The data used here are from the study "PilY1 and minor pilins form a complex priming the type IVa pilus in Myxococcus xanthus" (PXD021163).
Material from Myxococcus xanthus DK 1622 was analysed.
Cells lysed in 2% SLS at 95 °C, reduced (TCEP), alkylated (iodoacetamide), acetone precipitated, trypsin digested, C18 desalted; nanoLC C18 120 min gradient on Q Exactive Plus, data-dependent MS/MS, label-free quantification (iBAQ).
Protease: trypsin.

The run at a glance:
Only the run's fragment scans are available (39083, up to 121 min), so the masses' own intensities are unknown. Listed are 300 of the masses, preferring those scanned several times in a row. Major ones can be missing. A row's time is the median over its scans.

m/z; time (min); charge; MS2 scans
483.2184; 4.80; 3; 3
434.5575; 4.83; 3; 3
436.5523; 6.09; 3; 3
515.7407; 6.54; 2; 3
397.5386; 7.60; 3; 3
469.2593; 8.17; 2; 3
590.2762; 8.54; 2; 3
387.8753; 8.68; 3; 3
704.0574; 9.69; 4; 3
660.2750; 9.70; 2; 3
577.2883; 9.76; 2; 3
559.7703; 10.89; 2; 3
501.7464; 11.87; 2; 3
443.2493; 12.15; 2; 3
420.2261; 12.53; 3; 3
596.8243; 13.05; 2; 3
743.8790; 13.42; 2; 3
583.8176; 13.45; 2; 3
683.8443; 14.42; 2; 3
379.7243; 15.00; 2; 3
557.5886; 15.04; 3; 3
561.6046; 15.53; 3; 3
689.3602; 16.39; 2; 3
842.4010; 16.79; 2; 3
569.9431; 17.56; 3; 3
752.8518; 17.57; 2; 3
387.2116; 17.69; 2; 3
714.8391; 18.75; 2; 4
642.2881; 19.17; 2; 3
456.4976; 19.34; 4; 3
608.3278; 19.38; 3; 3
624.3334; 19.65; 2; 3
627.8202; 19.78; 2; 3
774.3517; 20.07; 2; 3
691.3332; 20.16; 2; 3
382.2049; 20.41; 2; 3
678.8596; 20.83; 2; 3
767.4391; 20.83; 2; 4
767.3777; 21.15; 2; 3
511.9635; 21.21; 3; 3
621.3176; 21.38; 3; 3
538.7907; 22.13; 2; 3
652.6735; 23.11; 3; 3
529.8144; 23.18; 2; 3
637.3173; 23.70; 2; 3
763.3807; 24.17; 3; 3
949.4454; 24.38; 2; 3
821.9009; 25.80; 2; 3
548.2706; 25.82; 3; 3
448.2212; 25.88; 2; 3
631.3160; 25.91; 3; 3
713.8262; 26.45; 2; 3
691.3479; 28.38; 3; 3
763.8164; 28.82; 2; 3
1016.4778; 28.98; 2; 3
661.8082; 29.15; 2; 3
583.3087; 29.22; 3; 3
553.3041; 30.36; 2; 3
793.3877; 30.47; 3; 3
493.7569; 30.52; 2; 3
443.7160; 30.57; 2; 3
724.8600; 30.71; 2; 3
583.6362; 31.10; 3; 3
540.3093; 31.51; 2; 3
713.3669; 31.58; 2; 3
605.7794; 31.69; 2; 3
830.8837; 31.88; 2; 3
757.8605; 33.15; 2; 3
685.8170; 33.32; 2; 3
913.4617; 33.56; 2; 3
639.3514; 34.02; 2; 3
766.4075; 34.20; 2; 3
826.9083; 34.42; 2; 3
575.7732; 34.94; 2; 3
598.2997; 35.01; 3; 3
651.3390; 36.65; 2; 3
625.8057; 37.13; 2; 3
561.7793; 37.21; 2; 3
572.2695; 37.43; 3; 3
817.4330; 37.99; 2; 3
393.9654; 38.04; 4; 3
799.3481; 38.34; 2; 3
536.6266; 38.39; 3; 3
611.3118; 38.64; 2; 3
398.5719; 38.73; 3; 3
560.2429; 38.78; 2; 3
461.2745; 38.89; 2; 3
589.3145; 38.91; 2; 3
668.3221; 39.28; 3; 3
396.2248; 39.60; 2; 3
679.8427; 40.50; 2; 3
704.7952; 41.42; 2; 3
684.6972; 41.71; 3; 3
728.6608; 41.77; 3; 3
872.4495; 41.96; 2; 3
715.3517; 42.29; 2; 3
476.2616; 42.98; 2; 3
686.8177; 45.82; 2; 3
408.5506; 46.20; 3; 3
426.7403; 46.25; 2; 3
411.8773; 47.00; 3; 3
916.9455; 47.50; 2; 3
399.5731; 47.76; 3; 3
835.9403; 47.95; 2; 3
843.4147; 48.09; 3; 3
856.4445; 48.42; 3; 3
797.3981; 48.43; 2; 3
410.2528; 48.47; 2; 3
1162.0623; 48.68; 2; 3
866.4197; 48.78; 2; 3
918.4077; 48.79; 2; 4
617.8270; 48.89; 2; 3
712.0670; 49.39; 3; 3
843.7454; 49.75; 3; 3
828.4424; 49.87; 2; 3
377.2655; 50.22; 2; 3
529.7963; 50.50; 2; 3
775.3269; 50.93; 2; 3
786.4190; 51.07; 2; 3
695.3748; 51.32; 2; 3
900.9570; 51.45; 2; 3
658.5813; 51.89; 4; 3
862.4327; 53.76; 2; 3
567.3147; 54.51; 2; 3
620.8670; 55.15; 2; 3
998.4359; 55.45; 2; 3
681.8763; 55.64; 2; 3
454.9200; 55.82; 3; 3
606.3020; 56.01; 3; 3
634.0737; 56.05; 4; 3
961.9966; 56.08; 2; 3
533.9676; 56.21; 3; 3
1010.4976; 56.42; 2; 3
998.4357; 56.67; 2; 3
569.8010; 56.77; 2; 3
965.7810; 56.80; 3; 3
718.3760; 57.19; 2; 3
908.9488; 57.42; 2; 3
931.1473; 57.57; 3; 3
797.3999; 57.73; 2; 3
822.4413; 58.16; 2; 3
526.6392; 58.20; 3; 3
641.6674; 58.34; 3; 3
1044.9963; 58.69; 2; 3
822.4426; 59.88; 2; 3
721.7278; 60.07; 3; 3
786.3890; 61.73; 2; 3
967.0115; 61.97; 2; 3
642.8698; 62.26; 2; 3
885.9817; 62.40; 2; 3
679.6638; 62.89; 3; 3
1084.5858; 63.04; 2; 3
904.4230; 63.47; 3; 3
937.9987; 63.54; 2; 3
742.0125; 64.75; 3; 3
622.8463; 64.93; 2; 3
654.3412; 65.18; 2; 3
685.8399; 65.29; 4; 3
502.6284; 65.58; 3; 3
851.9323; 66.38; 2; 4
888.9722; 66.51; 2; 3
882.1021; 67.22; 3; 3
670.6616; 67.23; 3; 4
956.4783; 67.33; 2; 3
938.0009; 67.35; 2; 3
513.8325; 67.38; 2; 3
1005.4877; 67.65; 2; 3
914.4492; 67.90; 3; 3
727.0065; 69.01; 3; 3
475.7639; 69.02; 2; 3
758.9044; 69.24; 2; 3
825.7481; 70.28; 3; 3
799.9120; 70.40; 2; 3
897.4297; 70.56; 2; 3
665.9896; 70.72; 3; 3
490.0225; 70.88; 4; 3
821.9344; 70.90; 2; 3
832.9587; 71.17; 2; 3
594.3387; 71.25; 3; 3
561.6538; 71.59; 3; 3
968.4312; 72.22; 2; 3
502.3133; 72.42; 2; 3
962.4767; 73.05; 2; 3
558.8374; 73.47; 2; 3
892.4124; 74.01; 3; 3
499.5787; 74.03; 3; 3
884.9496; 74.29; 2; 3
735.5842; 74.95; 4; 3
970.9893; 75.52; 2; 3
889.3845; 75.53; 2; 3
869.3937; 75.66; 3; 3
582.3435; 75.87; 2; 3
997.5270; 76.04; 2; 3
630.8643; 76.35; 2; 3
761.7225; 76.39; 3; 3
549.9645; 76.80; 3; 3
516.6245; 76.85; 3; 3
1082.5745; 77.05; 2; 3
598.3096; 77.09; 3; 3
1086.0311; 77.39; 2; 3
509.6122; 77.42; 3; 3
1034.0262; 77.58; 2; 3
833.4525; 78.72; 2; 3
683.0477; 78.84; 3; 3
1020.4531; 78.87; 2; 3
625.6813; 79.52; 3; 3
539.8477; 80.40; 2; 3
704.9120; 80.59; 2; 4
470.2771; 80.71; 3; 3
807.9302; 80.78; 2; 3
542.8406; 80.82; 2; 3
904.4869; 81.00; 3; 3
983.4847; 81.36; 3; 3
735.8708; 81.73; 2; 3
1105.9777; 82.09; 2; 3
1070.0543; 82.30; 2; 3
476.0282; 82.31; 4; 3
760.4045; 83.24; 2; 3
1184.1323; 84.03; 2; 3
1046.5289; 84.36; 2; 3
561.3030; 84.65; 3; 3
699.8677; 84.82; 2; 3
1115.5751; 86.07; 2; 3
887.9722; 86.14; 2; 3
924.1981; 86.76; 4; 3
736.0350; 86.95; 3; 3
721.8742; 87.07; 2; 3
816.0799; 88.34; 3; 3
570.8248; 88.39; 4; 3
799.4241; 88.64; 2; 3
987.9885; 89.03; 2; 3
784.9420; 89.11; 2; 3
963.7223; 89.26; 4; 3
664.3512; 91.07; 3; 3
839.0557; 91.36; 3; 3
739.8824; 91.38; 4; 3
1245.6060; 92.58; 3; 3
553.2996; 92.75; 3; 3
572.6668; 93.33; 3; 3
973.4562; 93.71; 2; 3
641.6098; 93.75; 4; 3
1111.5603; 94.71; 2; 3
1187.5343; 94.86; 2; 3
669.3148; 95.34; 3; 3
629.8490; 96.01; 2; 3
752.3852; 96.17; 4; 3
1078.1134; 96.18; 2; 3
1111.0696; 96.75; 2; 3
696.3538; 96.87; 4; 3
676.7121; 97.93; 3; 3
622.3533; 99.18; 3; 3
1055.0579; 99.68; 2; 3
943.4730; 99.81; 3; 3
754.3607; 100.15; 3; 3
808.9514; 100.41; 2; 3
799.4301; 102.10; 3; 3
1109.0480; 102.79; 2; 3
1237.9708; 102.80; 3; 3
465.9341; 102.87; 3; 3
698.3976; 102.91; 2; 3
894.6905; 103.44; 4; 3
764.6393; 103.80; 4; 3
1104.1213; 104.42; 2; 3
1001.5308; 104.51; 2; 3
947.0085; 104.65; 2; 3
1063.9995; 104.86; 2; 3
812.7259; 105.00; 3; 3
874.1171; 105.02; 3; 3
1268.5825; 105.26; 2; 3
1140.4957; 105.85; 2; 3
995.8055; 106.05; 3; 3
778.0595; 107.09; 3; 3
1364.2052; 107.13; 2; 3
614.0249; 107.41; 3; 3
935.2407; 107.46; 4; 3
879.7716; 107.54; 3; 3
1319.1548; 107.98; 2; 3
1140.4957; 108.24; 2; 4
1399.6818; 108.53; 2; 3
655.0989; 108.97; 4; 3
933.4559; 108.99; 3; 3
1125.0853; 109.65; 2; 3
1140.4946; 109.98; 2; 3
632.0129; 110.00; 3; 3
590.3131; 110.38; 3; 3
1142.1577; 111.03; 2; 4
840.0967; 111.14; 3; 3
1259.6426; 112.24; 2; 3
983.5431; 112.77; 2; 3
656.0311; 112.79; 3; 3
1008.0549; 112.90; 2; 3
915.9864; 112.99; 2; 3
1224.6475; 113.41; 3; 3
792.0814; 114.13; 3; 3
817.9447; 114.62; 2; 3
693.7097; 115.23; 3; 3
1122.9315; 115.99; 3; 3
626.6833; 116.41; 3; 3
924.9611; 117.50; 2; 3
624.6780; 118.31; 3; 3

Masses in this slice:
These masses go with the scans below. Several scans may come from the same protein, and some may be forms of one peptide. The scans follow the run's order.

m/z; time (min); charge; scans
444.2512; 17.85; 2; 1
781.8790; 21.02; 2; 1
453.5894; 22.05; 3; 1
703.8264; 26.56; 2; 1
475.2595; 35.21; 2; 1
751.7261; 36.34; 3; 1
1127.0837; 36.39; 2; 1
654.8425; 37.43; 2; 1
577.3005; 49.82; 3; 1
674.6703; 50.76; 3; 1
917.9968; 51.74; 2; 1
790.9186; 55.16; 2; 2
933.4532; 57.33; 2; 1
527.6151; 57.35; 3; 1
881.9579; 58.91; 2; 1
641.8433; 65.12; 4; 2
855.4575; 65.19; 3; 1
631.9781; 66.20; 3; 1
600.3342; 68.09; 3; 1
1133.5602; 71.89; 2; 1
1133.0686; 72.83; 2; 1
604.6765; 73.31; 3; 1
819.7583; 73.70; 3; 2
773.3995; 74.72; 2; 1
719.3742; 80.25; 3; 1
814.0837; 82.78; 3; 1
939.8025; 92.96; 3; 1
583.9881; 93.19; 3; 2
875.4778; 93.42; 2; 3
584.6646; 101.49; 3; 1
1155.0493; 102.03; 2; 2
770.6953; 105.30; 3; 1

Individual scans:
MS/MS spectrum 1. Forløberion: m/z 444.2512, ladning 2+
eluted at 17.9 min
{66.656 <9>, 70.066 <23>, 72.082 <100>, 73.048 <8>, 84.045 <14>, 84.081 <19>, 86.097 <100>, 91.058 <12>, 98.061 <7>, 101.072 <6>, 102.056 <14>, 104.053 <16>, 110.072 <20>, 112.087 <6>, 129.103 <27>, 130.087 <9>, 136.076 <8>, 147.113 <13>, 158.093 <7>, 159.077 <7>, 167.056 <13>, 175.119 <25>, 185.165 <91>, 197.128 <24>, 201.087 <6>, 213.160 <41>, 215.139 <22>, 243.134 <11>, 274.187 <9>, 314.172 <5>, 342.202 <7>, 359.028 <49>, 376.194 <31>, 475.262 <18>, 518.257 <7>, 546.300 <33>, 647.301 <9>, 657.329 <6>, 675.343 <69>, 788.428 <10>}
Matched peaks: y1 at 175.12; y4 at 376.19; y5 at 475.26; y6 at 546.30; y7 at 675.34; y8 at 788.43; b2 at 213.16; b3 at 342.20; y1-NH3 at 158.09; y7-H2O at 657.33; a2 at 185.17; EA internal at 201.09; LE-CO internal at 215.14; LE internal at 243.13; LEA internal at 314.17; imm V at 72.08; imm E-H2O at 84.05; imm L/I at 86.10; imm E at 102.06; imm R-NH3 at 112.09
Candidate: VLEAVGGSR, 99%

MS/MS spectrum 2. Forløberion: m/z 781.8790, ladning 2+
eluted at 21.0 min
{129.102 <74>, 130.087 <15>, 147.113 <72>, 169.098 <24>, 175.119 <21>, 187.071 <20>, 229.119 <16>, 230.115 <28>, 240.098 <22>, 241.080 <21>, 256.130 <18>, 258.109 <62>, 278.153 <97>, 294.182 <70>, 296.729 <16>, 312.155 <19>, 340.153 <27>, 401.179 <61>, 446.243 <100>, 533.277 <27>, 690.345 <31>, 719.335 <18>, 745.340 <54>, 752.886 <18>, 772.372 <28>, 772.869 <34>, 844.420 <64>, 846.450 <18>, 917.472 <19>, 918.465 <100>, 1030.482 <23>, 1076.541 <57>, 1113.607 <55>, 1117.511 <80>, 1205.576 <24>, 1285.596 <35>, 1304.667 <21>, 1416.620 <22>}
Matched peaks: y1 at 147.11; y2 at 278.15; y4 at 446.24; y5 at 533.28; y7 at 719.34; y9 at 917.47; b3 at 401.18; b7 at 745.34; b8 at 844.42; b10 at 1030.48; b11 at 1117.51; b13 at 1285.60; b14 at 1416.62; y1-H2O at 129.10; y1-NH3 at 130.09; prec-H2O++ at 772.87; PA internal at 169.10; GE internal at 187.07; SPA internal at 256.13
Candidate: REDSGTVVGESPAMK, 99%

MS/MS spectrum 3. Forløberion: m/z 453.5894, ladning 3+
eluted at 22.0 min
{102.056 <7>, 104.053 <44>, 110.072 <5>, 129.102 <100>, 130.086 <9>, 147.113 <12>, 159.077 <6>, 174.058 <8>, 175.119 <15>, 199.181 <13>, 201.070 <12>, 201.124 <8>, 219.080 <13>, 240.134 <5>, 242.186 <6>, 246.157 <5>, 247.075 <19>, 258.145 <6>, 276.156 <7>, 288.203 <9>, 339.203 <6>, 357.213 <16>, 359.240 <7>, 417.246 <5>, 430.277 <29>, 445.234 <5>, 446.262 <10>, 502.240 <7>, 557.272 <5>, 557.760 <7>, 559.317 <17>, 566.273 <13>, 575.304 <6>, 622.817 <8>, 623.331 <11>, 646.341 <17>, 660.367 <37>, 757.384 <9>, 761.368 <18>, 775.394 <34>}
Matched peaks: y1 at 147.11; y2 at 276.16; y4 at 446.26; y5 at 575.30; y6 at 646.34; y7 at 761.37; y8++ at 445.23; b2 at 242.19; b3 at 357.21; y1-H2O at 129.10; y1-NH3 at 130.09; y2-H2O at 258.15; b3-H2O at 339.20; imm E at 102.06
Candidate: LKDLKN[Deamidated]AEGLEK, 99%

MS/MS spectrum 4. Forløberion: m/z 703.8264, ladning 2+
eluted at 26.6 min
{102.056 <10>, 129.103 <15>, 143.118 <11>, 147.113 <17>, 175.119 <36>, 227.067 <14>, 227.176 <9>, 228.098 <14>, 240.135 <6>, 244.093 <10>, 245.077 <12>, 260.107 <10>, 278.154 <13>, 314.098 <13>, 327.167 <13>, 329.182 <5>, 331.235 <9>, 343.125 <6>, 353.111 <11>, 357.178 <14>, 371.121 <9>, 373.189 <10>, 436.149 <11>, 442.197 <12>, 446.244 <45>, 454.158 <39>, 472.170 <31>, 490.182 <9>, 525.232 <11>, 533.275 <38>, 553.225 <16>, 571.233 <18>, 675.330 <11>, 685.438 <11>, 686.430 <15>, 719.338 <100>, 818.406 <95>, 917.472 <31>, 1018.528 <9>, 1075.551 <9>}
Against scan 2, the neutral mass is about 156.11 Da lighter. The peaks in common include scan 2's y1, y2, y4, y5, y7 and y9. Moved by the same mass: that scan's b3 to 245.08 (b2 here).
Matched peaks: y1 at 147.11; y2 at 278.15; y4 at 446.24; y5 at 533.28; y7 at 719.34; y8 at 818.41; y9 at 917.47; y10 at 1018.53; y11 at 1075.55; b2 at 245.08; b5 at 490.18; y1-H2O at 129.10; b2-H2O at 227.07; b3-H2O at 314.10; b4-H2O at 371.12; b5-H2O at 472.17; b6-H2O at 571.23; a1 at 102.06
Candidate: EDSGTVVGESPAMK, 99%

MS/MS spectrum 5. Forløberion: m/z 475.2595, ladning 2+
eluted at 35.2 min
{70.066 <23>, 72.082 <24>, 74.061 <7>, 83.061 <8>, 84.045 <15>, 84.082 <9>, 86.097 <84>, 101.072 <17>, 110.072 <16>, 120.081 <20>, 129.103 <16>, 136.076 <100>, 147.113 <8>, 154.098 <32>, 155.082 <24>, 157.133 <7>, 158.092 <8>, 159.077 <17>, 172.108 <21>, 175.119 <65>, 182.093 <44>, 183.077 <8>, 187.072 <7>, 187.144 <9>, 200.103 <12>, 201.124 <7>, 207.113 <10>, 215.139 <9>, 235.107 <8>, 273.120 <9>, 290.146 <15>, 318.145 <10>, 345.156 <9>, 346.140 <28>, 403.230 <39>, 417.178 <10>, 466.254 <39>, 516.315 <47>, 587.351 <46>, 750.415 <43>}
Matched peaks: y1 at 175.12; y2 at 290.15; y3 at 403.23; y4 at 516.32; y5 at 587.35; y6 at 750.42; b2 at 200.10; y1-NH3 at 158.09; y2-NH3 at 273.12; b2-H2O at 182.09; b2-NH3 at 183.08; b3-H2O at 345.16; b3-NH3 at 346.14; b4-NH3 at 417.18; a1 at 101.07; a2 at 172.11; prec-H2O++ at 466.25; AY-CO internal at 207.11; AY internal at 235.11; imm Q-NH3 at 84.05; imm L/I at 86.10; imm Y at 136.08
Candidate: QAYALIDR, 99%

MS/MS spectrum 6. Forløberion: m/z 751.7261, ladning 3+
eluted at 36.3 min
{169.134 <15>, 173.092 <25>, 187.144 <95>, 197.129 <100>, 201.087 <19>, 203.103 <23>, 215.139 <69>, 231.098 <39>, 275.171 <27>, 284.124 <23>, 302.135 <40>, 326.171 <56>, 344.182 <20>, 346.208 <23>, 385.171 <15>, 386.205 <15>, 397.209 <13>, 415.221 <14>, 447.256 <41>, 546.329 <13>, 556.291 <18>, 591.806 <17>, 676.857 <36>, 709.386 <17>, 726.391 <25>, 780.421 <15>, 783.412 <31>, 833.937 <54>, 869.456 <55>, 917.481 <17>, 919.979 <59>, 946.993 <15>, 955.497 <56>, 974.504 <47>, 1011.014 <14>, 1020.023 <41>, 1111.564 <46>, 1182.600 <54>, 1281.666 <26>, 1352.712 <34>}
Matched peaks: y3 at 275.17; y4 at 346.21; y5 at 447.26; y6 at 546.33; y7 at 709.39; y8 at 780.42; y9 at 917.48; y10 at 974.50; y11 at 1111.56; y11++ at 556.29; y12 at 1182.60; y12++ at 591.81; y13 at 1281.67; y14 at 1352.71; y14++ at 676.86; y15++ at 726.39; y16++ at 783.41; y17++ at 833.94; y18++ at 869.46; y19++ at 919.98; y20++ at 955.50; y21++ at 1020.02; b2 at 215.14; b3 at 344.18; b4 at 415.22; y20-NH3++ at 946.99; y21-H2O++ at 1011.01; b2-H2O at 197.13; b3-H2O at 326.17; b4-H2O at 397.21; a2 at 187.14; AT internal at 173.09; EA internal at 201.09; TE-CO internal at 203.10; TE internal at 231.10; TEA-H2O internal at 284.12; TEA internal at 302.14; ATNV internal at 386.21
Candidate: LTEATATNVAVAHGHAYVTAGAK, 99%

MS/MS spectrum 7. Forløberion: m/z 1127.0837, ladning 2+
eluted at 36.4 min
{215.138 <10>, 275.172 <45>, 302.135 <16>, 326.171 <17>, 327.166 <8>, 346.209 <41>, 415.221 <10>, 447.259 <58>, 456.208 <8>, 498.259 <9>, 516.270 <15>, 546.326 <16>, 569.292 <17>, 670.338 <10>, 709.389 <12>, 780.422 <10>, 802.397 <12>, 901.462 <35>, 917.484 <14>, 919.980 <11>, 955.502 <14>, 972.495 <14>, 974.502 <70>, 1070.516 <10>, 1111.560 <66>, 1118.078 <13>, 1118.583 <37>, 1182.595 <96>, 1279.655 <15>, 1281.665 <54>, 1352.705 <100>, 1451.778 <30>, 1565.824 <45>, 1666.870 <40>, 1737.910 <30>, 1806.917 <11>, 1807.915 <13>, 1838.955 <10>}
Same neutral mass as scan 6, in a different charge state and at about the same time. Shared peaks include scan 6's y9, y10, y11, y12, y13, y14, y19++ and y20++.
Matched peaks: y3 at 275.17; y4 at 346.21; y5 at 447.26; y6 at 546.33; y7 at 709.39; y8 at 780.42; y9 at 917.48; y10 at 974.50; y11 at 1111.56; y12 at 1182.60; y13 at 1281.67; y14 at 1352.71; y15 at 1451.78; y16 at 1565.82; y17 at 1666.87; y18 at 1737.91; y19 at 1838.96; y19++ at 919.98; y20++ at 955.50; b2 at 215.14; b4 at 415.22; b5 at 516.27; b8 at 802.40; b9 at 901.46; b10 at 972.50; b13 at 1279.66; b18 at 1806.92; b3-H2O at 326.17; b5-H2O at 498.26; b6-H2O at 569.29; b7-H2O at 670.34; prec-H2O++ at 1118.08; prec-NH3++ at 1118.58; TEA internal at 302.14; b18 13C at 1807.92
Candidate: LTEATATNVAVAHGHAYVTAGAK, 99%

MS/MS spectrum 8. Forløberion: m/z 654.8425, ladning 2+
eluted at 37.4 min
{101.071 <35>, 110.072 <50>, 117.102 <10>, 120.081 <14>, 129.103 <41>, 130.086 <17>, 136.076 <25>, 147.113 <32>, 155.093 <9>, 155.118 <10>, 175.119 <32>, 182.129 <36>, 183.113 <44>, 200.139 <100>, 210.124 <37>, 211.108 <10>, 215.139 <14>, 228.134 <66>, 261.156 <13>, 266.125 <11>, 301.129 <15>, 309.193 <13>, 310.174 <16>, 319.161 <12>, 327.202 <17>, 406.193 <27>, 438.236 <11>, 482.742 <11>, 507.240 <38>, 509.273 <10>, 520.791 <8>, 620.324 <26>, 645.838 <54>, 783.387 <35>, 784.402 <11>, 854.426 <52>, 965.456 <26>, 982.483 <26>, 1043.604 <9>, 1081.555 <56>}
Matched peaks: y1 at 147.11; y3 at 319.16; y4 at 406.19; y5 at 507.24; y6 at 620.32; y7 at 783.39; y8 at 854.43; y9 at 982.48; y10 at 1081.56; b2 at 228.13; b3 at 327.20; y1-H2O at 129.10; y1-NH3 at 130.09; y9-NH3 at 965.46; y9-H2O++ at 482.74; b2-H2O at 210.12; b2-NH3 at 211.11; b3-H2O at 309.19; b3-NH3 at 310.17; b4-NH3 at 438.24; b5-NH3 at 509.27; a1 at 101.07; a2 at 200.14; prec-H2O++ at 645.84; LT internal at 215.14; imm Y at 136.08
Candidate: QVVQAYLTSGDK, 99%

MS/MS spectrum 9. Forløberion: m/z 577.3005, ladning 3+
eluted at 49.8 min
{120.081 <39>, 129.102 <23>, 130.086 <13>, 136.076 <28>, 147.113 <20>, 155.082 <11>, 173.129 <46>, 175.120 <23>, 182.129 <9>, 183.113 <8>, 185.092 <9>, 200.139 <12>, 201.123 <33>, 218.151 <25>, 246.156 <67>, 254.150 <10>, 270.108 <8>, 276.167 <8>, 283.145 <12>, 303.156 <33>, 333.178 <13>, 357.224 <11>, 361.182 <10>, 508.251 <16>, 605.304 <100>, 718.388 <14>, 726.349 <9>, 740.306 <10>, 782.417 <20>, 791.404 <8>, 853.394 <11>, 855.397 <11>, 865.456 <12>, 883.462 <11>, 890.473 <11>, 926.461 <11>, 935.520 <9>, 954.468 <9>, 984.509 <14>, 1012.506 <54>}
Matched peaks: y1 at 175.12; y2 at 246.16; y3 at 361.18; y4 at 508.25; y5 at 605.30; y5++ at 303.16; y6 at 718.39; b2 at 201.12; b3 at 357.22; b8 at 782.42; b9 at 883.46; b10 at 1012.51; b2-H2O at 183.11; b9-H2O at 865.46; a2 at 173.13; a10 at 984.51; PVG internal at 254.15; imm F at 120.08
Candidate: TVRPVGGDTELPFDAR, 99%

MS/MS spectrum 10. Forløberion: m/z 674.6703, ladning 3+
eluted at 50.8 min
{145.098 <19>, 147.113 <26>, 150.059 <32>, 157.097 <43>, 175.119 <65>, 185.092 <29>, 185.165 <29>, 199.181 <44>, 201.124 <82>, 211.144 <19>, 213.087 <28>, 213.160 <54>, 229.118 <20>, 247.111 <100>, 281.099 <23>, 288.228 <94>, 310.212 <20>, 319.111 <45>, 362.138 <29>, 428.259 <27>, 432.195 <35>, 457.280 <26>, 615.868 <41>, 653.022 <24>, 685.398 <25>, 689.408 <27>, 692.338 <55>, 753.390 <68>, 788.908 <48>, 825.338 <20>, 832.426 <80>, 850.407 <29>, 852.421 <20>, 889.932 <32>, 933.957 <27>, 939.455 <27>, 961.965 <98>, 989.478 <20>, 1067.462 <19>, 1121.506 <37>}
Matched peaks: y1 at 175.12; y6 at 689.41; y11++ at 615.87; y13++ at 753.39; y14++ at 788.91; y15++ at 832.43; y16++ at 889.93; y18++ at 961.97; b2 at 157.10
Candidate: VGSDSAC[Carbamidomethyl]DLVLTDATVSRR, 99%

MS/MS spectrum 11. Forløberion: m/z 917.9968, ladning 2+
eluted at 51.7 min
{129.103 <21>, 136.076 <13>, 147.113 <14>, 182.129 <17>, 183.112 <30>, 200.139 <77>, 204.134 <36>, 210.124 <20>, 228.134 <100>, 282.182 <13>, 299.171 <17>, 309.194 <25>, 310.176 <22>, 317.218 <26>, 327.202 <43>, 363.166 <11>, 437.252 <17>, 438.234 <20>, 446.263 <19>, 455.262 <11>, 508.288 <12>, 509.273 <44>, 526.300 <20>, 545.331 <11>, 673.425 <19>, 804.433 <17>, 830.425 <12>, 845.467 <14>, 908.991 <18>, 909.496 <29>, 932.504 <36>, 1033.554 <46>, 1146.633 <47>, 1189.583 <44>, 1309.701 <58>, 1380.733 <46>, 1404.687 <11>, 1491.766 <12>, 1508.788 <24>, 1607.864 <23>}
Compared with scan 8, the neutral mass is about 526.31 Da heavier. The peaks in common include scan 8's b2, b3 and y1. Shifted by that mass: that scan's y3 to 845.47 (y8 here), y4 to 932.50 (y9 here), y5 to 1033.55 (y10 here), y6 to 1146.63 (y11 here), y7 to 1309.70 (y12 here).
Matched peaks: y1 at 147.11; y2 at 204.13; y3 at 317.22; y4 at 446.26; y5 at 545.33; y6 at 673.43; y8 at 845.47; y9 at 932.50; y10 at 1033.55; y11 at 1146.63; y12 at 1309.70; y13 at 1380.73; y14 at 1508.79; y15 at 1607.86; y15++ at 804.43; b2 at 228.13; b3 at 327.20; b4 at 455.26; b5 at 526.30; y1-H2O at 129.10; y14-NH3 at 1491.77; b2-H2O at 210.12; b3-H2O at 309.19; b3-NH3 at 310.18; b4-H2O at 437.25; b4-NH3 at 438.23; b5-H2O at 508.29; b5-NH3 at 509.27; a2 at 200.14; prec-H2O++ at 908.99; VQA internal at 299.17; QAY internal at 363.17; imm Y at 136.08; prec-H2O++ 13C at 909.50
Candidate: QVVQAYLTSGDKVELGK, 99%

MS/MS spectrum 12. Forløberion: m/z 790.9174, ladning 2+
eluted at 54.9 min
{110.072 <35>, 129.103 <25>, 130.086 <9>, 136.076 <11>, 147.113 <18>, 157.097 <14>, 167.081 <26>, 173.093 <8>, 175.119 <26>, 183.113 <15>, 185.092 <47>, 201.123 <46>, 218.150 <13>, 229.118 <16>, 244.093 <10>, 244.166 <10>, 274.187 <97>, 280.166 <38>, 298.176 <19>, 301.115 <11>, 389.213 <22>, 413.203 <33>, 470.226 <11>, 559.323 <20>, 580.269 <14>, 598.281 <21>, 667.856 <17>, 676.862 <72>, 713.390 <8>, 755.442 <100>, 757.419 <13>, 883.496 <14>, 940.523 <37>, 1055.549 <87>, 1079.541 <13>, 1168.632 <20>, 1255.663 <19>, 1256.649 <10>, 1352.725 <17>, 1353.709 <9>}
Matched peaks: y1 at 175.12; y2 at 274.19; y3 at 389.21; y5 at 559.32; y7 at 755.44; y8 at 883.50; y9 at 940.52; y10 at 1055.55; y11 at 1168.63; y12 at 1255.66; y13 at 1352.73; y13++ at 676.86; b2 at 229.12; b4 at 413.20; y13-H2O++ at 667.86; a2 at 201.12; a3 at 298.18; PS-CO internal at 157.10; PS-H2O internal at 167.08; PS internal at 185.09; DGQ internal at 301.12; PSLDG internal at 470.23; PSLDGQ internal at 598.28
Candidate: EVPSLDGQPVAVDVR, 99%

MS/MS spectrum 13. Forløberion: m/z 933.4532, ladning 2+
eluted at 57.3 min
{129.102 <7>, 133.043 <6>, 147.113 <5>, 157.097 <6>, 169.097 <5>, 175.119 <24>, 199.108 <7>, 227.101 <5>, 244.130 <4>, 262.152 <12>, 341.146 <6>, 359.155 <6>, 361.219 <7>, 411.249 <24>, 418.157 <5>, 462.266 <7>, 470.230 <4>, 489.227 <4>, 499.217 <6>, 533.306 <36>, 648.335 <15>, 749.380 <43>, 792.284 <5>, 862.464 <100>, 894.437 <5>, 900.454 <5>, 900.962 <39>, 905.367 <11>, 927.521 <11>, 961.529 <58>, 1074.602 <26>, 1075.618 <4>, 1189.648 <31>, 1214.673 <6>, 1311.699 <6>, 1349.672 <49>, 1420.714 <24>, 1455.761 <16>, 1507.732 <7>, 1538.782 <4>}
Compared with scan 10, this peptide measures about 156.10 Da lighter. Recurring here: scan 10's b2 and y1. Moved by the same mass: that scan's y6 to 533.31 (y5 here).
Matched peaks: y1 at 175.12; y2 at 262.15; y3 at 361.22; y4 at 462.27; y5 at 533.31; y6 at 648.34; y7 at 749.38; y8 at 862.46; y9 at 961.53; y11 at 1189.65; y12 at 1349.67; y13 at 1420.71; y14 at 1507.73; b2 at 157.10; b3 at 244.13; b4 at 359.16; b8 at 792.28; b9 at 905.37; b4-H2O at 341.15; b6-H2O at 499.22; a2 at 129.10; imm C(cam) at 133.04
Candidate: VGSDSAC[Carbamidomethyl]DLVLTDATVSR, 99%

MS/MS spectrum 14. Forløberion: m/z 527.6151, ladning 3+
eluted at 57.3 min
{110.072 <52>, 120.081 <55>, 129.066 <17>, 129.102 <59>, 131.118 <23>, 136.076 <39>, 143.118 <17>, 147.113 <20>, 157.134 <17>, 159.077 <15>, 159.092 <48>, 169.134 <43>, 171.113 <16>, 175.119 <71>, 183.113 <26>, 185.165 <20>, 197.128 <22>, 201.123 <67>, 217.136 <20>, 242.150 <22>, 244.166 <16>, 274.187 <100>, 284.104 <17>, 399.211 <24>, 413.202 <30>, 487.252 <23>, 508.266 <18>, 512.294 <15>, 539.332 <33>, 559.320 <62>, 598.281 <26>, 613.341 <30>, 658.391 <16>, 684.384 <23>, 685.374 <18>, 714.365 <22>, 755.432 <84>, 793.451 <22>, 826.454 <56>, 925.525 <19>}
Same neutral mass as scan 12, at another charge, but 2 min later. Recurring here: that scan's b4, y1, y2, y5 and y7.
Matched peaks: y1 at 175.12; y2 at 274.19; y5 at 559.32; y6 at 658.39; y7 at 755.43; b4 at 413.20; a2 at 201.12; PSLDGQ internal at 598.28
Candidate: EVPSLDGQPVAVDVR, 90%

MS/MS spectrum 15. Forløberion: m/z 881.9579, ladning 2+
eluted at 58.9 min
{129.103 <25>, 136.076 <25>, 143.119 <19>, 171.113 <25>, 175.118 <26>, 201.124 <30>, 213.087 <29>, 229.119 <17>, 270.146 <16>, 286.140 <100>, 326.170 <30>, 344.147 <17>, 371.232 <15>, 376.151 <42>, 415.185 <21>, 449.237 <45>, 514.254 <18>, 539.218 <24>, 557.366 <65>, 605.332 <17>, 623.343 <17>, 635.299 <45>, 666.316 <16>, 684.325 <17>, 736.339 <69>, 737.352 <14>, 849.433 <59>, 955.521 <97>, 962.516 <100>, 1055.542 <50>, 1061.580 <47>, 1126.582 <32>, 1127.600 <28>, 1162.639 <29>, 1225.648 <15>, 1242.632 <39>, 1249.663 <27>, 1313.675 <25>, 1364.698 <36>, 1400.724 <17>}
Matched peaks: y5 at 449.24; y7 at 635.30; y8 at 736.34; y9 at 849.43; y10 at 962.52; y11 at 1061.58; y12 at 1162.64; y13 at 1249.66; y14 at 1364.70; b2 at 171.11; b3 at 286.14; b5 at 514.25; y1-H2O at 129.10; b7-H2O at 684.33; a2 at 143.12; TV internal at 201.12; DL internal at 229.12; DLD internal at 344.15; ADLD internal at 415.19
Candidate: VADLDSTVLITGESGTGK, 99%
Further peaks fit a co-eluting peptide: YSLSADATPGEVVIGER [z=2] - y1 at 175.12; y9 at 955.52; y11 at 1127.60; y12 at 1242.63; y13 at 1313.68

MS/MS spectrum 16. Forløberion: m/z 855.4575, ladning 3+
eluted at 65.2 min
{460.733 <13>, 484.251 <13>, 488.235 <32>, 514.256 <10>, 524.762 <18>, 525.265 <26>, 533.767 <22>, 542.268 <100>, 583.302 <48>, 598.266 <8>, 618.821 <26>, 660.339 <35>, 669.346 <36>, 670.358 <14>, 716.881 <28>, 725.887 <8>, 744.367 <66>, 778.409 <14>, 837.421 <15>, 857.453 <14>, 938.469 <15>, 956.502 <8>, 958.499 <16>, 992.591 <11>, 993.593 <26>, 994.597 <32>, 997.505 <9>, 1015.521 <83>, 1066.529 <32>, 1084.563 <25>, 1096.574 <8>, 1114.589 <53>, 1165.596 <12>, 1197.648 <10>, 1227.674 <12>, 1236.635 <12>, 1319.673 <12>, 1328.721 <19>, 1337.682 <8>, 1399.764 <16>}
Matched peaks: y4 at 484.25; y6 at 744.37; y7 at 857.45; y8 at 958.50; y9 at 1015.52; y10 at 1114.59; y11 at 1227.67; y12 at 1328.72; y13 at 1399.76; b5 at 542.27; b8 at 837.42; b9 at 938.47; b10 at 1066.53; b10++ at 533.77; b11 at 1165.60; b11++ at 583.30; b12 at 1236.64; b12++ at 618.82; b13 at 1337.68; b13++ at 669.35; b14++ at 725.89; y9-H2O at 997.51; y10-H2O at 1096.57; b9-H2O++ at 460.73; b10-H2O++ at 524.76; b13-H2O at 1319.67; b13-H2O++ at 660.34; b14-H2O++ at 716.88; PPTTQ internal at 525.27; PYHEA internal at 598.27
Candidate: RAEGQPPTTQVATLVGTLPYHEAK, 99%
Further peaks fit a co-eluting peptide: ALEEALGALQVQPEDK [z=2] - y4 at 488.24; y8 at 956.50; y10 at 1084.56; y11 at 1197.65

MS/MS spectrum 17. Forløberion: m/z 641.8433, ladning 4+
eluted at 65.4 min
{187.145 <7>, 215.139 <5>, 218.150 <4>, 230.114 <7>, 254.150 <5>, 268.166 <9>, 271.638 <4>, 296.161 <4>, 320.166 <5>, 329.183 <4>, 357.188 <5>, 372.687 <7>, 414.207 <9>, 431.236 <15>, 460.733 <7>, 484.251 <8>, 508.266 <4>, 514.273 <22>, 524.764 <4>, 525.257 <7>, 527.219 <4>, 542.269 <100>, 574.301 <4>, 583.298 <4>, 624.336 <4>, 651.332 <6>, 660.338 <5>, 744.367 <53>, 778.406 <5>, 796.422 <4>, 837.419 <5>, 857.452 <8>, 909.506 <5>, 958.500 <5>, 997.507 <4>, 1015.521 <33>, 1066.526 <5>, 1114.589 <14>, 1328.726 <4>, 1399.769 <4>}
Same neutral mass as scan 16, at another charge and at about the same time. Recurring here: scan 16's y4, y6, y7, y8, y9, y10, y12 and y13.
Matched peaks: y2 at 218.15; y4 at 484.25; y6 at 744.37; y6++ at 372.69; y7 at 857.45; y8 at 958.50; y9 at 1015.52; y9++ at 508.27; y10 at 1114.59; y12 at 1328.73; y13 at 1399.77; b3 at 357.19; b4 at 414.21; b5 at 542.27; b5++ at 271.64; b6++ at 320.17; b8 at 837.42; b10 at 1066.53; b11++ at 583.30; y3-H2O at 329.18; y9-H2O at 997.51; b9-H2O++ at 460.73; b10-H2O++ at 524.76; b10-NH3++ at 525.26; b11-H2O++ at 574.30; b13-H2O++ at 660.34; a5 at 514.27; TL-CO internal at 187.15; TL internal at 215.14; TQ internal at 230.11; PPT internal at 296.16; PPTTQV internal at 624.34
Candidate: RAEGQPPTTQVATLVGTLPYHEAK, 99%

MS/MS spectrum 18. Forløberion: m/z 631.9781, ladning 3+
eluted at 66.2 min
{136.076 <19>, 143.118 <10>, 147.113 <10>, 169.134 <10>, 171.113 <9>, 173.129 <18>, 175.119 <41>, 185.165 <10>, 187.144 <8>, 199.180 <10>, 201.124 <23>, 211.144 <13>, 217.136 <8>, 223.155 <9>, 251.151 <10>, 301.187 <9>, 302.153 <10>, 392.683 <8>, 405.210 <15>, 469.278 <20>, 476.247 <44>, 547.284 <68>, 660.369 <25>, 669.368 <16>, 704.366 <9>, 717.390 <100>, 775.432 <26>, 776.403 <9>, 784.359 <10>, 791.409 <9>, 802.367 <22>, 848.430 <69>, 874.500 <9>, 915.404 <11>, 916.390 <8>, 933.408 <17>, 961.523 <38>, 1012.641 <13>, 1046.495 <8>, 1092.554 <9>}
Matched peaks: y1 at 175.12; y3 at 405.21; y4 at 476.25; y5 at 547.28; y6 at 660.37; y7 at 717.39; y8 at 848.43; y9 at 961.52; y10 at 1092.55; b2 at 201.12; b9 at 802.37; b10 at 933.41; b11 at 1046.50; b9-H2O at 784.36; b10-H2O at 915.40; b10-NH3 at 916.39; a2 at 173.13; GL-CO internal at 143.12; GL internal at 171.11; LMG internal at 302.15
Candidate: LSGGGSNTQMLMGLAATER, 99%

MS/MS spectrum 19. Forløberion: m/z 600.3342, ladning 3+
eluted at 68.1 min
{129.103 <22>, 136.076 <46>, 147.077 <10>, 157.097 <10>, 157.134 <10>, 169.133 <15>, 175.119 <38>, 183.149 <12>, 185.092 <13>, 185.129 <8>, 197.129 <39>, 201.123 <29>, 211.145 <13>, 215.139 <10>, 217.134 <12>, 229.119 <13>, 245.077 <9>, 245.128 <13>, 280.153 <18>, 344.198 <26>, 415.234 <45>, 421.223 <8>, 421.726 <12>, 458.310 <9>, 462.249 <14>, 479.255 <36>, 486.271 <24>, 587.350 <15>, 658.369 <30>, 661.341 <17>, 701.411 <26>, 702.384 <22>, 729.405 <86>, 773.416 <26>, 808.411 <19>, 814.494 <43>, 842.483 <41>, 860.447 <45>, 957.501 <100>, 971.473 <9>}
Matched peaks: y1 at 175.12; y4 at 458.31; y5 at 587.35; y6 at 702.38; y7 at 773.42; y8 at 860.45; y9 at 957.50; y9++ at 479.26; b4 at 462.25; b5++ at 280.15; b6 at 658.37; b7 at 729.41; b8 at 842.48; y8-H2O++ at 421.73; a7 at 701.41; a8 at 814.49; PS-CO internal at 157.10; AL-CO internal at 157.13; PV-CO internal at 169.13; LP-CO internal at 183.15; PS internal at 185.09; AL internal at 185.13; PV internal at 197.13; LP internal at 211.15; DE internal at 245.08
Candidate: RGFTPVALPSADEALVR, 99%

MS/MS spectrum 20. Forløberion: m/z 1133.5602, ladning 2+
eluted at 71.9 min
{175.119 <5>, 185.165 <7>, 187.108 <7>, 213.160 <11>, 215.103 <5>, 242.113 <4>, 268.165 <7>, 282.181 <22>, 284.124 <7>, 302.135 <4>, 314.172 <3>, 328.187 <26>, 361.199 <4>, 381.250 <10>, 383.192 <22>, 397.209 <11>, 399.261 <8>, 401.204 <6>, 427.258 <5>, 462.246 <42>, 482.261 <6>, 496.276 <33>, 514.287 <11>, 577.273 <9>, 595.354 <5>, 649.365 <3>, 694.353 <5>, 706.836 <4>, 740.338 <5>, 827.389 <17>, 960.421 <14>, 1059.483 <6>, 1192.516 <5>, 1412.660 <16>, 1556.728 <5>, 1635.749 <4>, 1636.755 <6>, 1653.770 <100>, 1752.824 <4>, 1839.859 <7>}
Matched peaks: y1 at 175.12; y2 at 361.20; y3 at 462.25; y4 at 577.27; y5 at 740.34; y7 at 960.42; y8 at 1059.48; y11 at 1412.66; y11++ at 706.84; y13 at 1556.73; y14 at 1653.77; y14++ at 827.39; y15 at 1752.82; y16 at 1839.86; b2 at 213.16; b3 at 328.19; b4 at 427.26; b5 at 514.29; y14-H2O at 1635.75; y14-NH3 at 1636.76; b5-H2O at 496.28; a2 at 185.17; a4 at 399.26; VS internal at 187.11; VD internal at 215.10; PGS internal at 242.11; DVS-H2O internal at 284.12; DVS internal at 302.14; VDV internal at 314.17; VDVS internal at 401.20
Candidate: IVDVSVPGSPQQVGYYN[Deamidated]TWR, 99%

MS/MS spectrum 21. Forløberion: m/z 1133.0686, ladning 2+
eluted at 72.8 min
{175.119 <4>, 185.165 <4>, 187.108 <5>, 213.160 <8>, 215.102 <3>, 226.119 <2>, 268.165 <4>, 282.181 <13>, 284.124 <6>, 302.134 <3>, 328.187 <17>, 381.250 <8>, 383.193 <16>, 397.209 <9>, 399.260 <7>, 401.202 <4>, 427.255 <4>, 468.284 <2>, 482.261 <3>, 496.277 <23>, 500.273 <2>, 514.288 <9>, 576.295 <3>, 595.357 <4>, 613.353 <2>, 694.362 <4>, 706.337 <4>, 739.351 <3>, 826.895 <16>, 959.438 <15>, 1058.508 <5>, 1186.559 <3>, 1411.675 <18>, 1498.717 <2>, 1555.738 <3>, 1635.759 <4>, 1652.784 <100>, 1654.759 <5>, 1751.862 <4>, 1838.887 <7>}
Relative to scan 20, the neutral mass is about 0.98 Da lighter. Shared peaks include scan 20's b2, b3, b4, b5 and y1. Shifted by that mass: that scan's y4 to 576.30, y5 to 739.35, y7 to 959.44, y8 to 1058.51, y11 to 1411.68.
Matched peaks: y1 at 175.12; y4 at 576.30; y5 at 739.35; y7 at 959.44; y8 at 1058.51; y9 at 1186.56; y11 at 1411.68; y11++ at 706.34; y12 at 1498.72; y13 at 1555.74; y14 at 1652.78; y14++ at 826.90; y15 at 1751.86; y16 at 1838.89; b2 at 213.16; b3 at 328.19; b4 at 427.26; b5 at 514.29; b6 at 613.35; y14-NH3 at 1635.76; b5-H2O at 496.28; a2 at 185.17; a4 at 399.26; VS internal at 187.11; VD internal at 215.10; PQ internal at 226.12; DVS-H2O internal at 284.12; DVS internal at 302.13; VDVS internal at 401.20
Candidate: IVDVSVPGSPQQVGYYNTWR, 99%

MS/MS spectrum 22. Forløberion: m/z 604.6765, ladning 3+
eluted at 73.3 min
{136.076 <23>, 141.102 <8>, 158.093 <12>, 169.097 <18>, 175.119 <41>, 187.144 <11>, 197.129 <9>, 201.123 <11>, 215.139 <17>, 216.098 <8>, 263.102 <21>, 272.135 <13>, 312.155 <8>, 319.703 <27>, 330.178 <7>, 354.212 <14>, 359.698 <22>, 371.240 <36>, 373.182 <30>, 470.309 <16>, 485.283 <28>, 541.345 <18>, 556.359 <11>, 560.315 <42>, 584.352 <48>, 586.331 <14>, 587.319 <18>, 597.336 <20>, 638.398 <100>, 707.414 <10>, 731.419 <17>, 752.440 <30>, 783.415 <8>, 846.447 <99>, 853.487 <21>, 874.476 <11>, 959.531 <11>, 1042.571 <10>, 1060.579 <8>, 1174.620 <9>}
Matched peaks: y1 at 175.12; y3 at 371.24; y4 at 470.31; y5 at 541.35; y6 at 638.40; y6++ at 319.70; y7 at 752.44; y8 at 853.49; b5 at 485.28; b6 at 584.35; b7 at 731.42; b8 at 846.45; b9 at 959.53; b10 at 1060.58; b11 at 1174.62; y1-NH3 at 158.09; y3-NH3 at 354.21; b10-H2O at 1042.57; a6 at 556.36; PA-CO internal at 141.10; PA internal at 169.10; IT-CO internal at 187.14; VP internal at 197.13; IT internal at 215.14; TN internal at 216.10; FD internal at 263.10
Candidate: RSGIAVFDITNPAVPVR, 99%

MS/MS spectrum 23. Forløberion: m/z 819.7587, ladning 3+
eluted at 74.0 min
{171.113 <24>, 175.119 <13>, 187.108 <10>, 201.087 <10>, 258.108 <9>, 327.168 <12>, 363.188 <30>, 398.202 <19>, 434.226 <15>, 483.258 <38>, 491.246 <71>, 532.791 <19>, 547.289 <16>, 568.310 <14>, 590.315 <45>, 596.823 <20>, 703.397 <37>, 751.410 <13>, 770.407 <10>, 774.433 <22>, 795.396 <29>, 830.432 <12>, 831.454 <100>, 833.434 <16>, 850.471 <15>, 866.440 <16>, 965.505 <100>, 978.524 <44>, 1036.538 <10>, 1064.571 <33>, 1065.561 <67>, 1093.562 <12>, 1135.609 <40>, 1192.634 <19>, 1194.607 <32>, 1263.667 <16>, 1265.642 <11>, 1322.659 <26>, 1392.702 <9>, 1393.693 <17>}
Matched peaks: y3 at 363.19; y4 at 434.23; y5 at 491.25; y6 at 590.32; y7 at 703.40; y8 at 774.43; y9 at 831.45; y10 at 978.52; y11 at 1065.56; y12 at 1194.61; y13 at 1265.64; y14 at 1322.66; y15 at 1393.69; b2 at 171.11; b7 at 751.41; b8 at 850.47; b9 at 965.51; b9++ at 483.26; b10 at 1064.57; b10++ at 532.79; b11 at 1135.61; b11++ at 568.31; b12 at 1192.63; b12++ at 596.82; b13 at 1263.67; b14 at 1392.70; y17-H2O++ at 795.40; AE internal at 201.09; GAE internal at 258.11
Candidate: VAPRPTEVDVAGAESFGALVGASEK, 99%

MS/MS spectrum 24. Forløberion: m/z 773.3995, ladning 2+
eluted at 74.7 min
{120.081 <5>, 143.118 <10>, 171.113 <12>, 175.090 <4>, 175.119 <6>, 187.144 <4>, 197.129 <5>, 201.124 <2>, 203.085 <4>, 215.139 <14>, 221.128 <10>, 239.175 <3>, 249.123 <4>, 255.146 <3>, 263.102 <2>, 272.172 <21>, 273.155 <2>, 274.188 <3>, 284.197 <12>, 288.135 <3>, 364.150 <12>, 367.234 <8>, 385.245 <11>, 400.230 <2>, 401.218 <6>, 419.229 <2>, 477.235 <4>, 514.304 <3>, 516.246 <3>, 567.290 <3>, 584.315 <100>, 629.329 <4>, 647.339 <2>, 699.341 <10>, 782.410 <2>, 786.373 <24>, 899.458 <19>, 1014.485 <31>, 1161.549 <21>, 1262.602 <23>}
Matched peaks: y1 at 175.12; y2 at 272.17; y3 at 400.23; y5 at 584.32; y6 at 699.34; y7 at 786.37; y8 at 899.46; y9 at 1014.49; y10 at 1161.55; y11 at 1262.60; b2 at 171.11; b3 at 284.20; b4 at 385.25; b6 at 647.34; y2-NH3 at 255.15; y5-NH3 at 567.29; b4-H2O at 367.23; b5-H2O at 514.30; b6-H2O at 629.33; a2 at 143.12; IT-CO internal at 187.14; IT-H2O internal at 197.13; LS internal at 201.12; IT internal at 215.14; TF-CO internal at 221.13; TF internal at 249.12; FD internal at 263.10; TFD internal at 364.15; ITFD internal at 477.24; imm F at 120.08
Candidate: GLITFDLSDPSQPR, 99%

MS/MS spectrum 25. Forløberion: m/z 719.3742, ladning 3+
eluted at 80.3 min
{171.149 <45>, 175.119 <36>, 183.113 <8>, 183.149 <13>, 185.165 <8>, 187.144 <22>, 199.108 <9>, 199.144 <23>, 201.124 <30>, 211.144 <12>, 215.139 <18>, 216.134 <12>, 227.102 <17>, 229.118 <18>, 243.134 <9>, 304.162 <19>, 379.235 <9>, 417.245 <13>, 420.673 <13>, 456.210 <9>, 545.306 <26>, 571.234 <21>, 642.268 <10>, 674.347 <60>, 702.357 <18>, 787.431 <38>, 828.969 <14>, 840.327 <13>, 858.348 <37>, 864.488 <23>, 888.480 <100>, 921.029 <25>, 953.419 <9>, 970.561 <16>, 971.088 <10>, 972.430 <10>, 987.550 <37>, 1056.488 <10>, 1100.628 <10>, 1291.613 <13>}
Matched peaks: y1 at 175.12; y2 at 304.16; y3 at 417.25; y4 at 545.31; y5 at 674.35; y6 at 787.43; y7 at 888.48; y8 at 987.55; y9 at 1100.63; b2 at 199.14; b10 at 1056.49; a2 at 171.15; VT-H2O internal at 183.11; TL-CO internal at 187.14; PE-CO internal at 199.11; VT internal at 201.12; TL internal at 215.14; PE internal at 227.10; EL internal at 243.13; PETQ internal at 456.21; PETQD internal at 571.23
Candidate: VVPETQDASELVTLEQLER, 99%

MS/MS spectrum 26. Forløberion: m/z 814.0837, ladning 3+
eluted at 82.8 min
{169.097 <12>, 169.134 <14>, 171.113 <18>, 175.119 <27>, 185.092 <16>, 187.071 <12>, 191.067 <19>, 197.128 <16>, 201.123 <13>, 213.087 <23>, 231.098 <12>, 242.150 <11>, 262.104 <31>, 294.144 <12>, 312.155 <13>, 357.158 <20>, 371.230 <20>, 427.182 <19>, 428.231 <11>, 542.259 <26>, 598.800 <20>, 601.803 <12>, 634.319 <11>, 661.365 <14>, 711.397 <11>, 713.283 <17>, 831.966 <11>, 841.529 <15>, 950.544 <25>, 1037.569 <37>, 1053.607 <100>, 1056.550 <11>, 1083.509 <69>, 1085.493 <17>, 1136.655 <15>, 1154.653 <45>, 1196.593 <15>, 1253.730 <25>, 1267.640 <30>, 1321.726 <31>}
Matched peaks: y1 at 175.12; y8 at 950.54; y9 at 1037.57; y10 at 1136.66; y12 at 1321.73; y12++ at 661.37; y15++ at 831.97; b2 at 231.10; b2-H2O at 213.09; b3-H2O at 312.16; b4-H2O at 427.18
Candidate: ETVDFGELEVGQVSPEHLVTVR, 90%

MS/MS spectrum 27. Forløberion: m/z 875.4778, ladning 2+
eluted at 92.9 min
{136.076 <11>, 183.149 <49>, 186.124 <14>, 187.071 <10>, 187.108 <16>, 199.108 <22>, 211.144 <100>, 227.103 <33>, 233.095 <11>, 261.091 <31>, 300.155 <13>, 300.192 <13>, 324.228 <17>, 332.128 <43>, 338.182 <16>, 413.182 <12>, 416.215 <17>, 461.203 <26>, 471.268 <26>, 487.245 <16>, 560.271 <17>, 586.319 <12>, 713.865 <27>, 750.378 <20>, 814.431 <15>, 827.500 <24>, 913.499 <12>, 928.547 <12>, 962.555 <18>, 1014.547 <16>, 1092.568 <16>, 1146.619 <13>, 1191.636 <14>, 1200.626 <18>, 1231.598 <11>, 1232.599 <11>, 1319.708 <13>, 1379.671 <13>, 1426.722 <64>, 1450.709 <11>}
Matched peaks: y4 at 416.22; y6 at 586.32; y8 at 814.43; y9 at 913.50; y10 at 1014.55; y11 at 1200.63; y13 at 1426.72; y13++ at 713.87; b2 at 211.14; b3 at 324.23; b10-H2O at 1146.62; a2 at 183.15; PE-CO internal at 199.11; PE internal at 227.10; PEW internal at 413.18
Candidate: IPIPEWTVEVVAGPDK, 99%

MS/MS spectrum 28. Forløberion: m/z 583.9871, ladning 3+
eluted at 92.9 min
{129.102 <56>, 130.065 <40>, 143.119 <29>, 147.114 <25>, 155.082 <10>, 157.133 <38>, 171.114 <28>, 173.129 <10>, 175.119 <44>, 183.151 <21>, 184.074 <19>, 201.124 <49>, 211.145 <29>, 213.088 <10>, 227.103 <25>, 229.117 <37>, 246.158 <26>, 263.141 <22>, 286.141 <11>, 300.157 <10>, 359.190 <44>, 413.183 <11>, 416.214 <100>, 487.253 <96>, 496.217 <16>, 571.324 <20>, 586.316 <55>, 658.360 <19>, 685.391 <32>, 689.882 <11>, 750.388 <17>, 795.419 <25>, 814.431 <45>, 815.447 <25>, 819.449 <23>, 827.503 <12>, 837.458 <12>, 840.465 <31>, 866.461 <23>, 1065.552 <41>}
The same neutral mass as scan 27, in a different charge state and at about the same time. Recurring here: scan 27's b2, y4, y6 and y8.
Matched peaks: y1 at 147.11; y3 at 359.19; y4 at 416.21; y5 at 487.25; y6 at 586.32; y7 at 685.39; y8 at 814.43; b2 at 211.15; b7 at 837.46; b9 at 1065.55; y1-H2O at 129.10; b7-H2O at 819.45; a2 at 183.15; VA-CO internal at 143.12; GP internal at 155.08; VA internal at 171.11; TV-CO internal at 173.13; TV internal at 201.12; PD internal at 213.09; PE internal at 227.10; VE internal at 229.12; PEW internal at 413.18
Candidate: IPIPEWTVEVVAGPDK, 99%

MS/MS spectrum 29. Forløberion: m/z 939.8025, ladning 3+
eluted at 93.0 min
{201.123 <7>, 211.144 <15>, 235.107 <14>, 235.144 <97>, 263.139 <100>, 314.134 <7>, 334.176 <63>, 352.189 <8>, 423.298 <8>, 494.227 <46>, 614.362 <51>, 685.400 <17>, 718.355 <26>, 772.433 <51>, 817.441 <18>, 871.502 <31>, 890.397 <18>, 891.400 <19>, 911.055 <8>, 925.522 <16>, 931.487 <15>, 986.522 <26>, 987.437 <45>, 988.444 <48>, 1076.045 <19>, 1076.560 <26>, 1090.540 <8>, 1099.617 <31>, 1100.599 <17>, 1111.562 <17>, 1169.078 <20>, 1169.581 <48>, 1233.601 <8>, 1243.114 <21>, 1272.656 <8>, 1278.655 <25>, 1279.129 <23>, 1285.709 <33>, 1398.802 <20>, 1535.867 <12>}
Matched peaks: y6 at 614.36; y7 at 685.40; y8 at 772.43; y9 at 871.50; y10 at 986.52; y11 at 1099.62; y13 at 1285.71; y14 at 1398.80; y15 at 1535.87; y21++ at 1076.05; y22++ at 1111.56; y23++ at 1169.08; b2 at 263.14; b3 at 334.18; y24-H2O++ at 1233.60; a2 at 235.14; LS internal at 201.12; YA internal at 235.11; y23++ 13C at 1169.58
Candidate: VYAFDAGEDWGAHLSVLDVSAPATVAR, 99%

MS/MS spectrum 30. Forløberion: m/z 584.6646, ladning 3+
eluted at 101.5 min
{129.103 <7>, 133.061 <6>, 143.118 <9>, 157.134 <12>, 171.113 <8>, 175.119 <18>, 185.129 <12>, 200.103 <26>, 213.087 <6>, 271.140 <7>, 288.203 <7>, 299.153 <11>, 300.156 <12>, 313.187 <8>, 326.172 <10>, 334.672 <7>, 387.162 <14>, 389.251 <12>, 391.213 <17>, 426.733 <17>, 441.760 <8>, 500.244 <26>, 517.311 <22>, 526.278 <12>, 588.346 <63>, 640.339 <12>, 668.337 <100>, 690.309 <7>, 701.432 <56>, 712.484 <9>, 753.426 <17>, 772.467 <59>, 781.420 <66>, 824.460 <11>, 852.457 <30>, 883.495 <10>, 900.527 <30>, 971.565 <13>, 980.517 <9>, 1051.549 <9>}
Matched peaks: y1 at 175.12; y2 at 288.20; y3 at 389.25; y4 at 517.31; y5 at 588.35; y6 at 701.43; y7 at 772.47; y8 at 900.53; y9 at 971.57; b3 at 387.16; b4 at 500.24; b5++ at 299.15; b6 at 668.34; b6++ at 334.67; b7 at 781.42; b7++ at 391.21; b8 at 852.46; b8++ at 426.73; b9 at 980.52; b10 at 1051.55; b10++ at 526.28; y8-NH3 at 883.50; y8-H2O++ at 441.76; a6 at 640.34; a7 at 753.43; a8 at 824.46; AL-CO internal at 157.13; AL internal at 185.13; AQ internal at 200.10; AQA internal at 271.14; LAQ internal at 313.19; DLP internal at 326.17
Candidate: RDDLPALAQALAQTLR, 99%

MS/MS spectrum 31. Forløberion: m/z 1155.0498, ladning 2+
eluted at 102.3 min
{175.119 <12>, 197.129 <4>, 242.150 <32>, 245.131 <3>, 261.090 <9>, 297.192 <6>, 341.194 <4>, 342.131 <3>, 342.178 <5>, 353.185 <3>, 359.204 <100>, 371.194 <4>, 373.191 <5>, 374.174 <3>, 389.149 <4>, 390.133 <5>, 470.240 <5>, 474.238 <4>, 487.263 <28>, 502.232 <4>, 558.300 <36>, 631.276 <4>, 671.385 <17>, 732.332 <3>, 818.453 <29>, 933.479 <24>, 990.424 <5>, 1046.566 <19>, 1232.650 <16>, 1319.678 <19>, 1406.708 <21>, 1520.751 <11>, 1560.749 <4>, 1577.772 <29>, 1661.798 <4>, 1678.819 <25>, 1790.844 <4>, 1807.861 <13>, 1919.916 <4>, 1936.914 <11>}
Matched peaks: y1 at 175.12; y3 at 359.20; y4 at 487.26; y5 at 558.30; y6 at 671.39; y7 at 818.45; y8 at 933.48; y9 at 1046.57; y10 at 1232.65; y11 at 1319.68; y12 at 1406.71; y13 at 1520.75; y14 at 1577.77; y15 at 1678.82; y16 at 1807.86; y17 at 1936.91; b3 at 242.15; b4 at 373.19; b5 at 502.23; b6 at 631.28; b10 at 990.42; y3-H2O at 341.19; y3-NH3 at 342.18; y4-NH3 at 470.24; y14-NH3 at 1560.75; y15-NH3 at 1661.80; y16-NH3 at 1790.84; a5 at 474.24; LM internal at 245.13; ME internal at 261.09; LME internal at 374.17; MEE internal at 390.13
Candidate: GALMEETGNSSWLDFLAQPSR, 99%

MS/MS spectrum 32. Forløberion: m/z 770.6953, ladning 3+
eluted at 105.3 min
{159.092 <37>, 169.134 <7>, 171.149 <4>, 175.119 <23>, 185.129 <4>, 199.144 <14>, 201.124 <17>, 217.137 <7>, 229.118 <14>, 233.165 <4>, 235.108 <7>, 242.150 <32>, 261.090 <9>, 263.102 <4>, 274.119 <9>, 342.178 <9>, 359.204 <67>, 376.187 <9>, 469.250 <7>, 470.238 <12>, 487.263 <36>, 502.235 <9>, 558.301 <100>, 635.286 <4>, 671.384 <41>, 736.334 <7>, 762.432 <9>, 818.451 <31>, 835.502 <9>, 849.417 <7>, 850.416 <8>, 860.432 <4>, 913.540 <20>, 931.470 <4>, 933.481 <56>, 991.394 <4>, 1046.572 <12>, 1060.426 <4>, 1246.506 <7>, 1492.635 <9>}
Against scan 31, the neutral mass is about 0.98 Da heavier. Recurring here: that scan's y1, y3, y4, y5, y6, y7, y8 and y9.
Matched peaks: y1 at 175.12; y3 at 359.20; y4 at 487.26; y5 at 558.30; y6 at 671.38; y7 at 818.45; y8 at 933.48; y9 at 1046.57; b3 at 242.15; b5 at 502.24; b14 at 1492.64; y3-NH3 at 342.18; y4-H2O at 469.25; y4-NH3 at 470.24; b11-H2O at 1060.43; b12-H2O at 1246.51; AL internal at 185.13; LD-CO internal at 201.12; LD internal at 229.12; DF-CO internal at 235.11; ME internal at 261.09; DF internal at 263.10; SW internal at 274.12; LDF internal at 376.19; imm W at 159.09
Candidate: GALMEETGN[Deamidated]SSWLDFLAQPSR, 90%

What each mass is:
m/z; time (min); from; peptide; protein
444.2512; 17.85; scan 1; VLEAVGGSR; Sigma-54 dependent DNA-binding response regulator (Q1DDS5)
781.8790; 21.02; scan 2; REDSGTVVGESPAMK; Sigma-54 dependent DNA-binding response regulator (Q1DDS5)
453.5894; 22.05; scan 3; LKDLKN[Deamidated]AEGLEK; Sigma-54 dependent transcriptional regulator, Fis family (Q1D2R7)
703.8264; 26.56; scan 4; EDSGTVVGESPAMK; Sigma-54 dependent DNA-binding response regulator (Q1DDS5)
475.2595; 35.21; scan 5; QAYALIDR; Sigma-54 dependent DNA-binding response regulator (Q1DDS5)
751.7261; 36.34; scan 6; LTEATATNVAVAHGHAYVTAGAK; Lipoprotein (Q1D9N0)
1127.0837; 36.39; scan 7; LTEATATNVAVAHGHAYVTAGAK; Lipoprotein (Q1D9N0)
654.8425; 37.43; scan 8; QVVQAYLTSGDK; Sigma-54 dependent transcriptional regulator, Fis family (Q1D2R7)
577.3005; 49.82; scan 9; TVRPVGGDTELPFDAR; Sigma-54 dependent DNA-binding response regulator (Q1DDS5)
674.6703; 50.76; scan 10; VGSDSAC[Carbamidomethyl]DLVLTDATVSRR; Sigma-54 dependent transcriptional regulator, Fis family (Q1D2R7)
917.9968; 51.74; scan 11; QVVQAYLTSGDKVELGK; Sigma-54 dependent transcriptional regulator, Fis family (Q1D2R7)
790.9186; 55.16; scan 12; EVPSLDGQPVAVDVR; Sigma-54 dependent transcriptional regulator, Fis family (Q1D2R7)
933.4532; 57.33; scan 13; VGSDSAC[Carbamidomethyl]DLVLTDATVSR; Sigma-54 dependent transcriptional regulator, Fis family (Q1D2R7)
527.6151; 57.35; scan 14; EVPSLDGQPVAVDVR; Sigma-54 dependent transcriptional regulator, Fis family (Q1D2R7)
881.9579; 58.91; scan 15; VADLDSTVLITGESGTGK; Sigma-54 dependent DNA-binding response regulator (Q1DDS5)
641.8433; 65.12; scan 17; RAEGQPPTTQVATLVGTLPYHEAK; Sigma-54 dependent transcriptional regulator, Fis family (Q1D2R7)
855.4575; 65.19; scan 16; RAEGQPPTTQVATLVGTLPYHEAK; Sigma-54 dependent transcriptional regulator, Fis family (Q1D2R7)
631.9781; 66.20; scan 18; LSGGGSNTQMLMGLAATER; Lipoprotein (Q1D9N0)
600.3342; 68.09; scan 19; RGFTPVALPSADEALVR; Sigma-54 dependent DNA-binding response regulator (Q1DDS5)
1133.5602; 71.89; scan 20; IVDVSVPGSPQQVGYYN[Deamidated]TWR; Lipoprotein (Q1D9N0)
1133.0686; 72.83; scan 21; IVDVSVPGSPQQVGYYNTWR; Lipoprotein (Q1D9N0)
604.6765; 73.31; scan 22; RSGIAVFDITNPAVPVR; Lipoprotein (Q1D9N0)
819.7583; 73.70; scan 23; VAPRPTEVDVAGAESFGALVGASEK; Sigma-54 dependent transcriptional regulator, Fis family (Q1D2R7)
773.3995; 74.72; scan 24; GLITFDLSDPSQPR; Lipoprotein (Q1D9N0)
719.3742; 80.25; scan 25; VVPETQDASELVTLEQLER; Sigma-54 dependent DNA-binding response regulator (Q1DDS5)
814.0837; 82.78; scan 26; ETVDFGELEVGQVSPEHLVTVR; Lipoprotein (Q1CVV0)
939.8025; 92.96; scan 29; VYAFDAGEDWGAHLSVLDVSAPATVAR; Lipoprotein (Q1D9N0)
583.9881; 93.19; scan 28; IPIPEWTVEVVAGPDK; Sigma-54 dependent transcriptional regulator, Fis family (Q1D2R7)
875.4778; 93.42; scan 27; IPIPEWTVEVVAGPDK; Sigma-54 dependent transcriptional regulator, Fis family (Q1D2R7)
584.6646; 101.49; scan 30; RDDLPALAQALAQTLR; Sigma-54 dependent transcriptional regulator, Fis family (Q1D2R7)
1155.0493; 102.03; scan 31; GALMEETGNSSWLDFLAQPSR; Sigma-54 dependent transcriptional regulator, Fis family (Q1D2R7)
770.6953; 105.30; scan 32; GALMEETGN[Deamidated]SSWLDFLAQPSR; Sigma-54 dependent transcriptional regulator, Fis family (Q1D2R7)

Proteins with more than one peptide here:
- Scans 1, 2, 4, 5, 9, 15, 19 and 25: 8 peptides of Sigma-54 dependent DNA-binding response regulator (MXAN_0937, Q1DDS5). These scans cover residues 25-41, 137-177, 263-278, 396-414 and 420-428 of its 455 residues.
- Scans 3, 8, 10, 11, 12, 13, 14, 16, 17, 23, 27, 28, 30, 31 and 32: 11 peptides of Sigma-54 dependent transcriptional regulator, Fis family (MXAN_4899, Q1D2R7). These scans cover residues 21-36, 49-67, 95-111, 118-142, 255-269, 309-324, 356-400 and 448-459 of its 459 residues.
- Scans 6, 7, 18, 20, 21, 22, 24 and 29: 6 peptides of Lipoprotein (MXAN_2423, Q1D9N0). These scans cover residues 75-93, 172-208, 236-252, 367-393 and 426-445 of its 487 residues.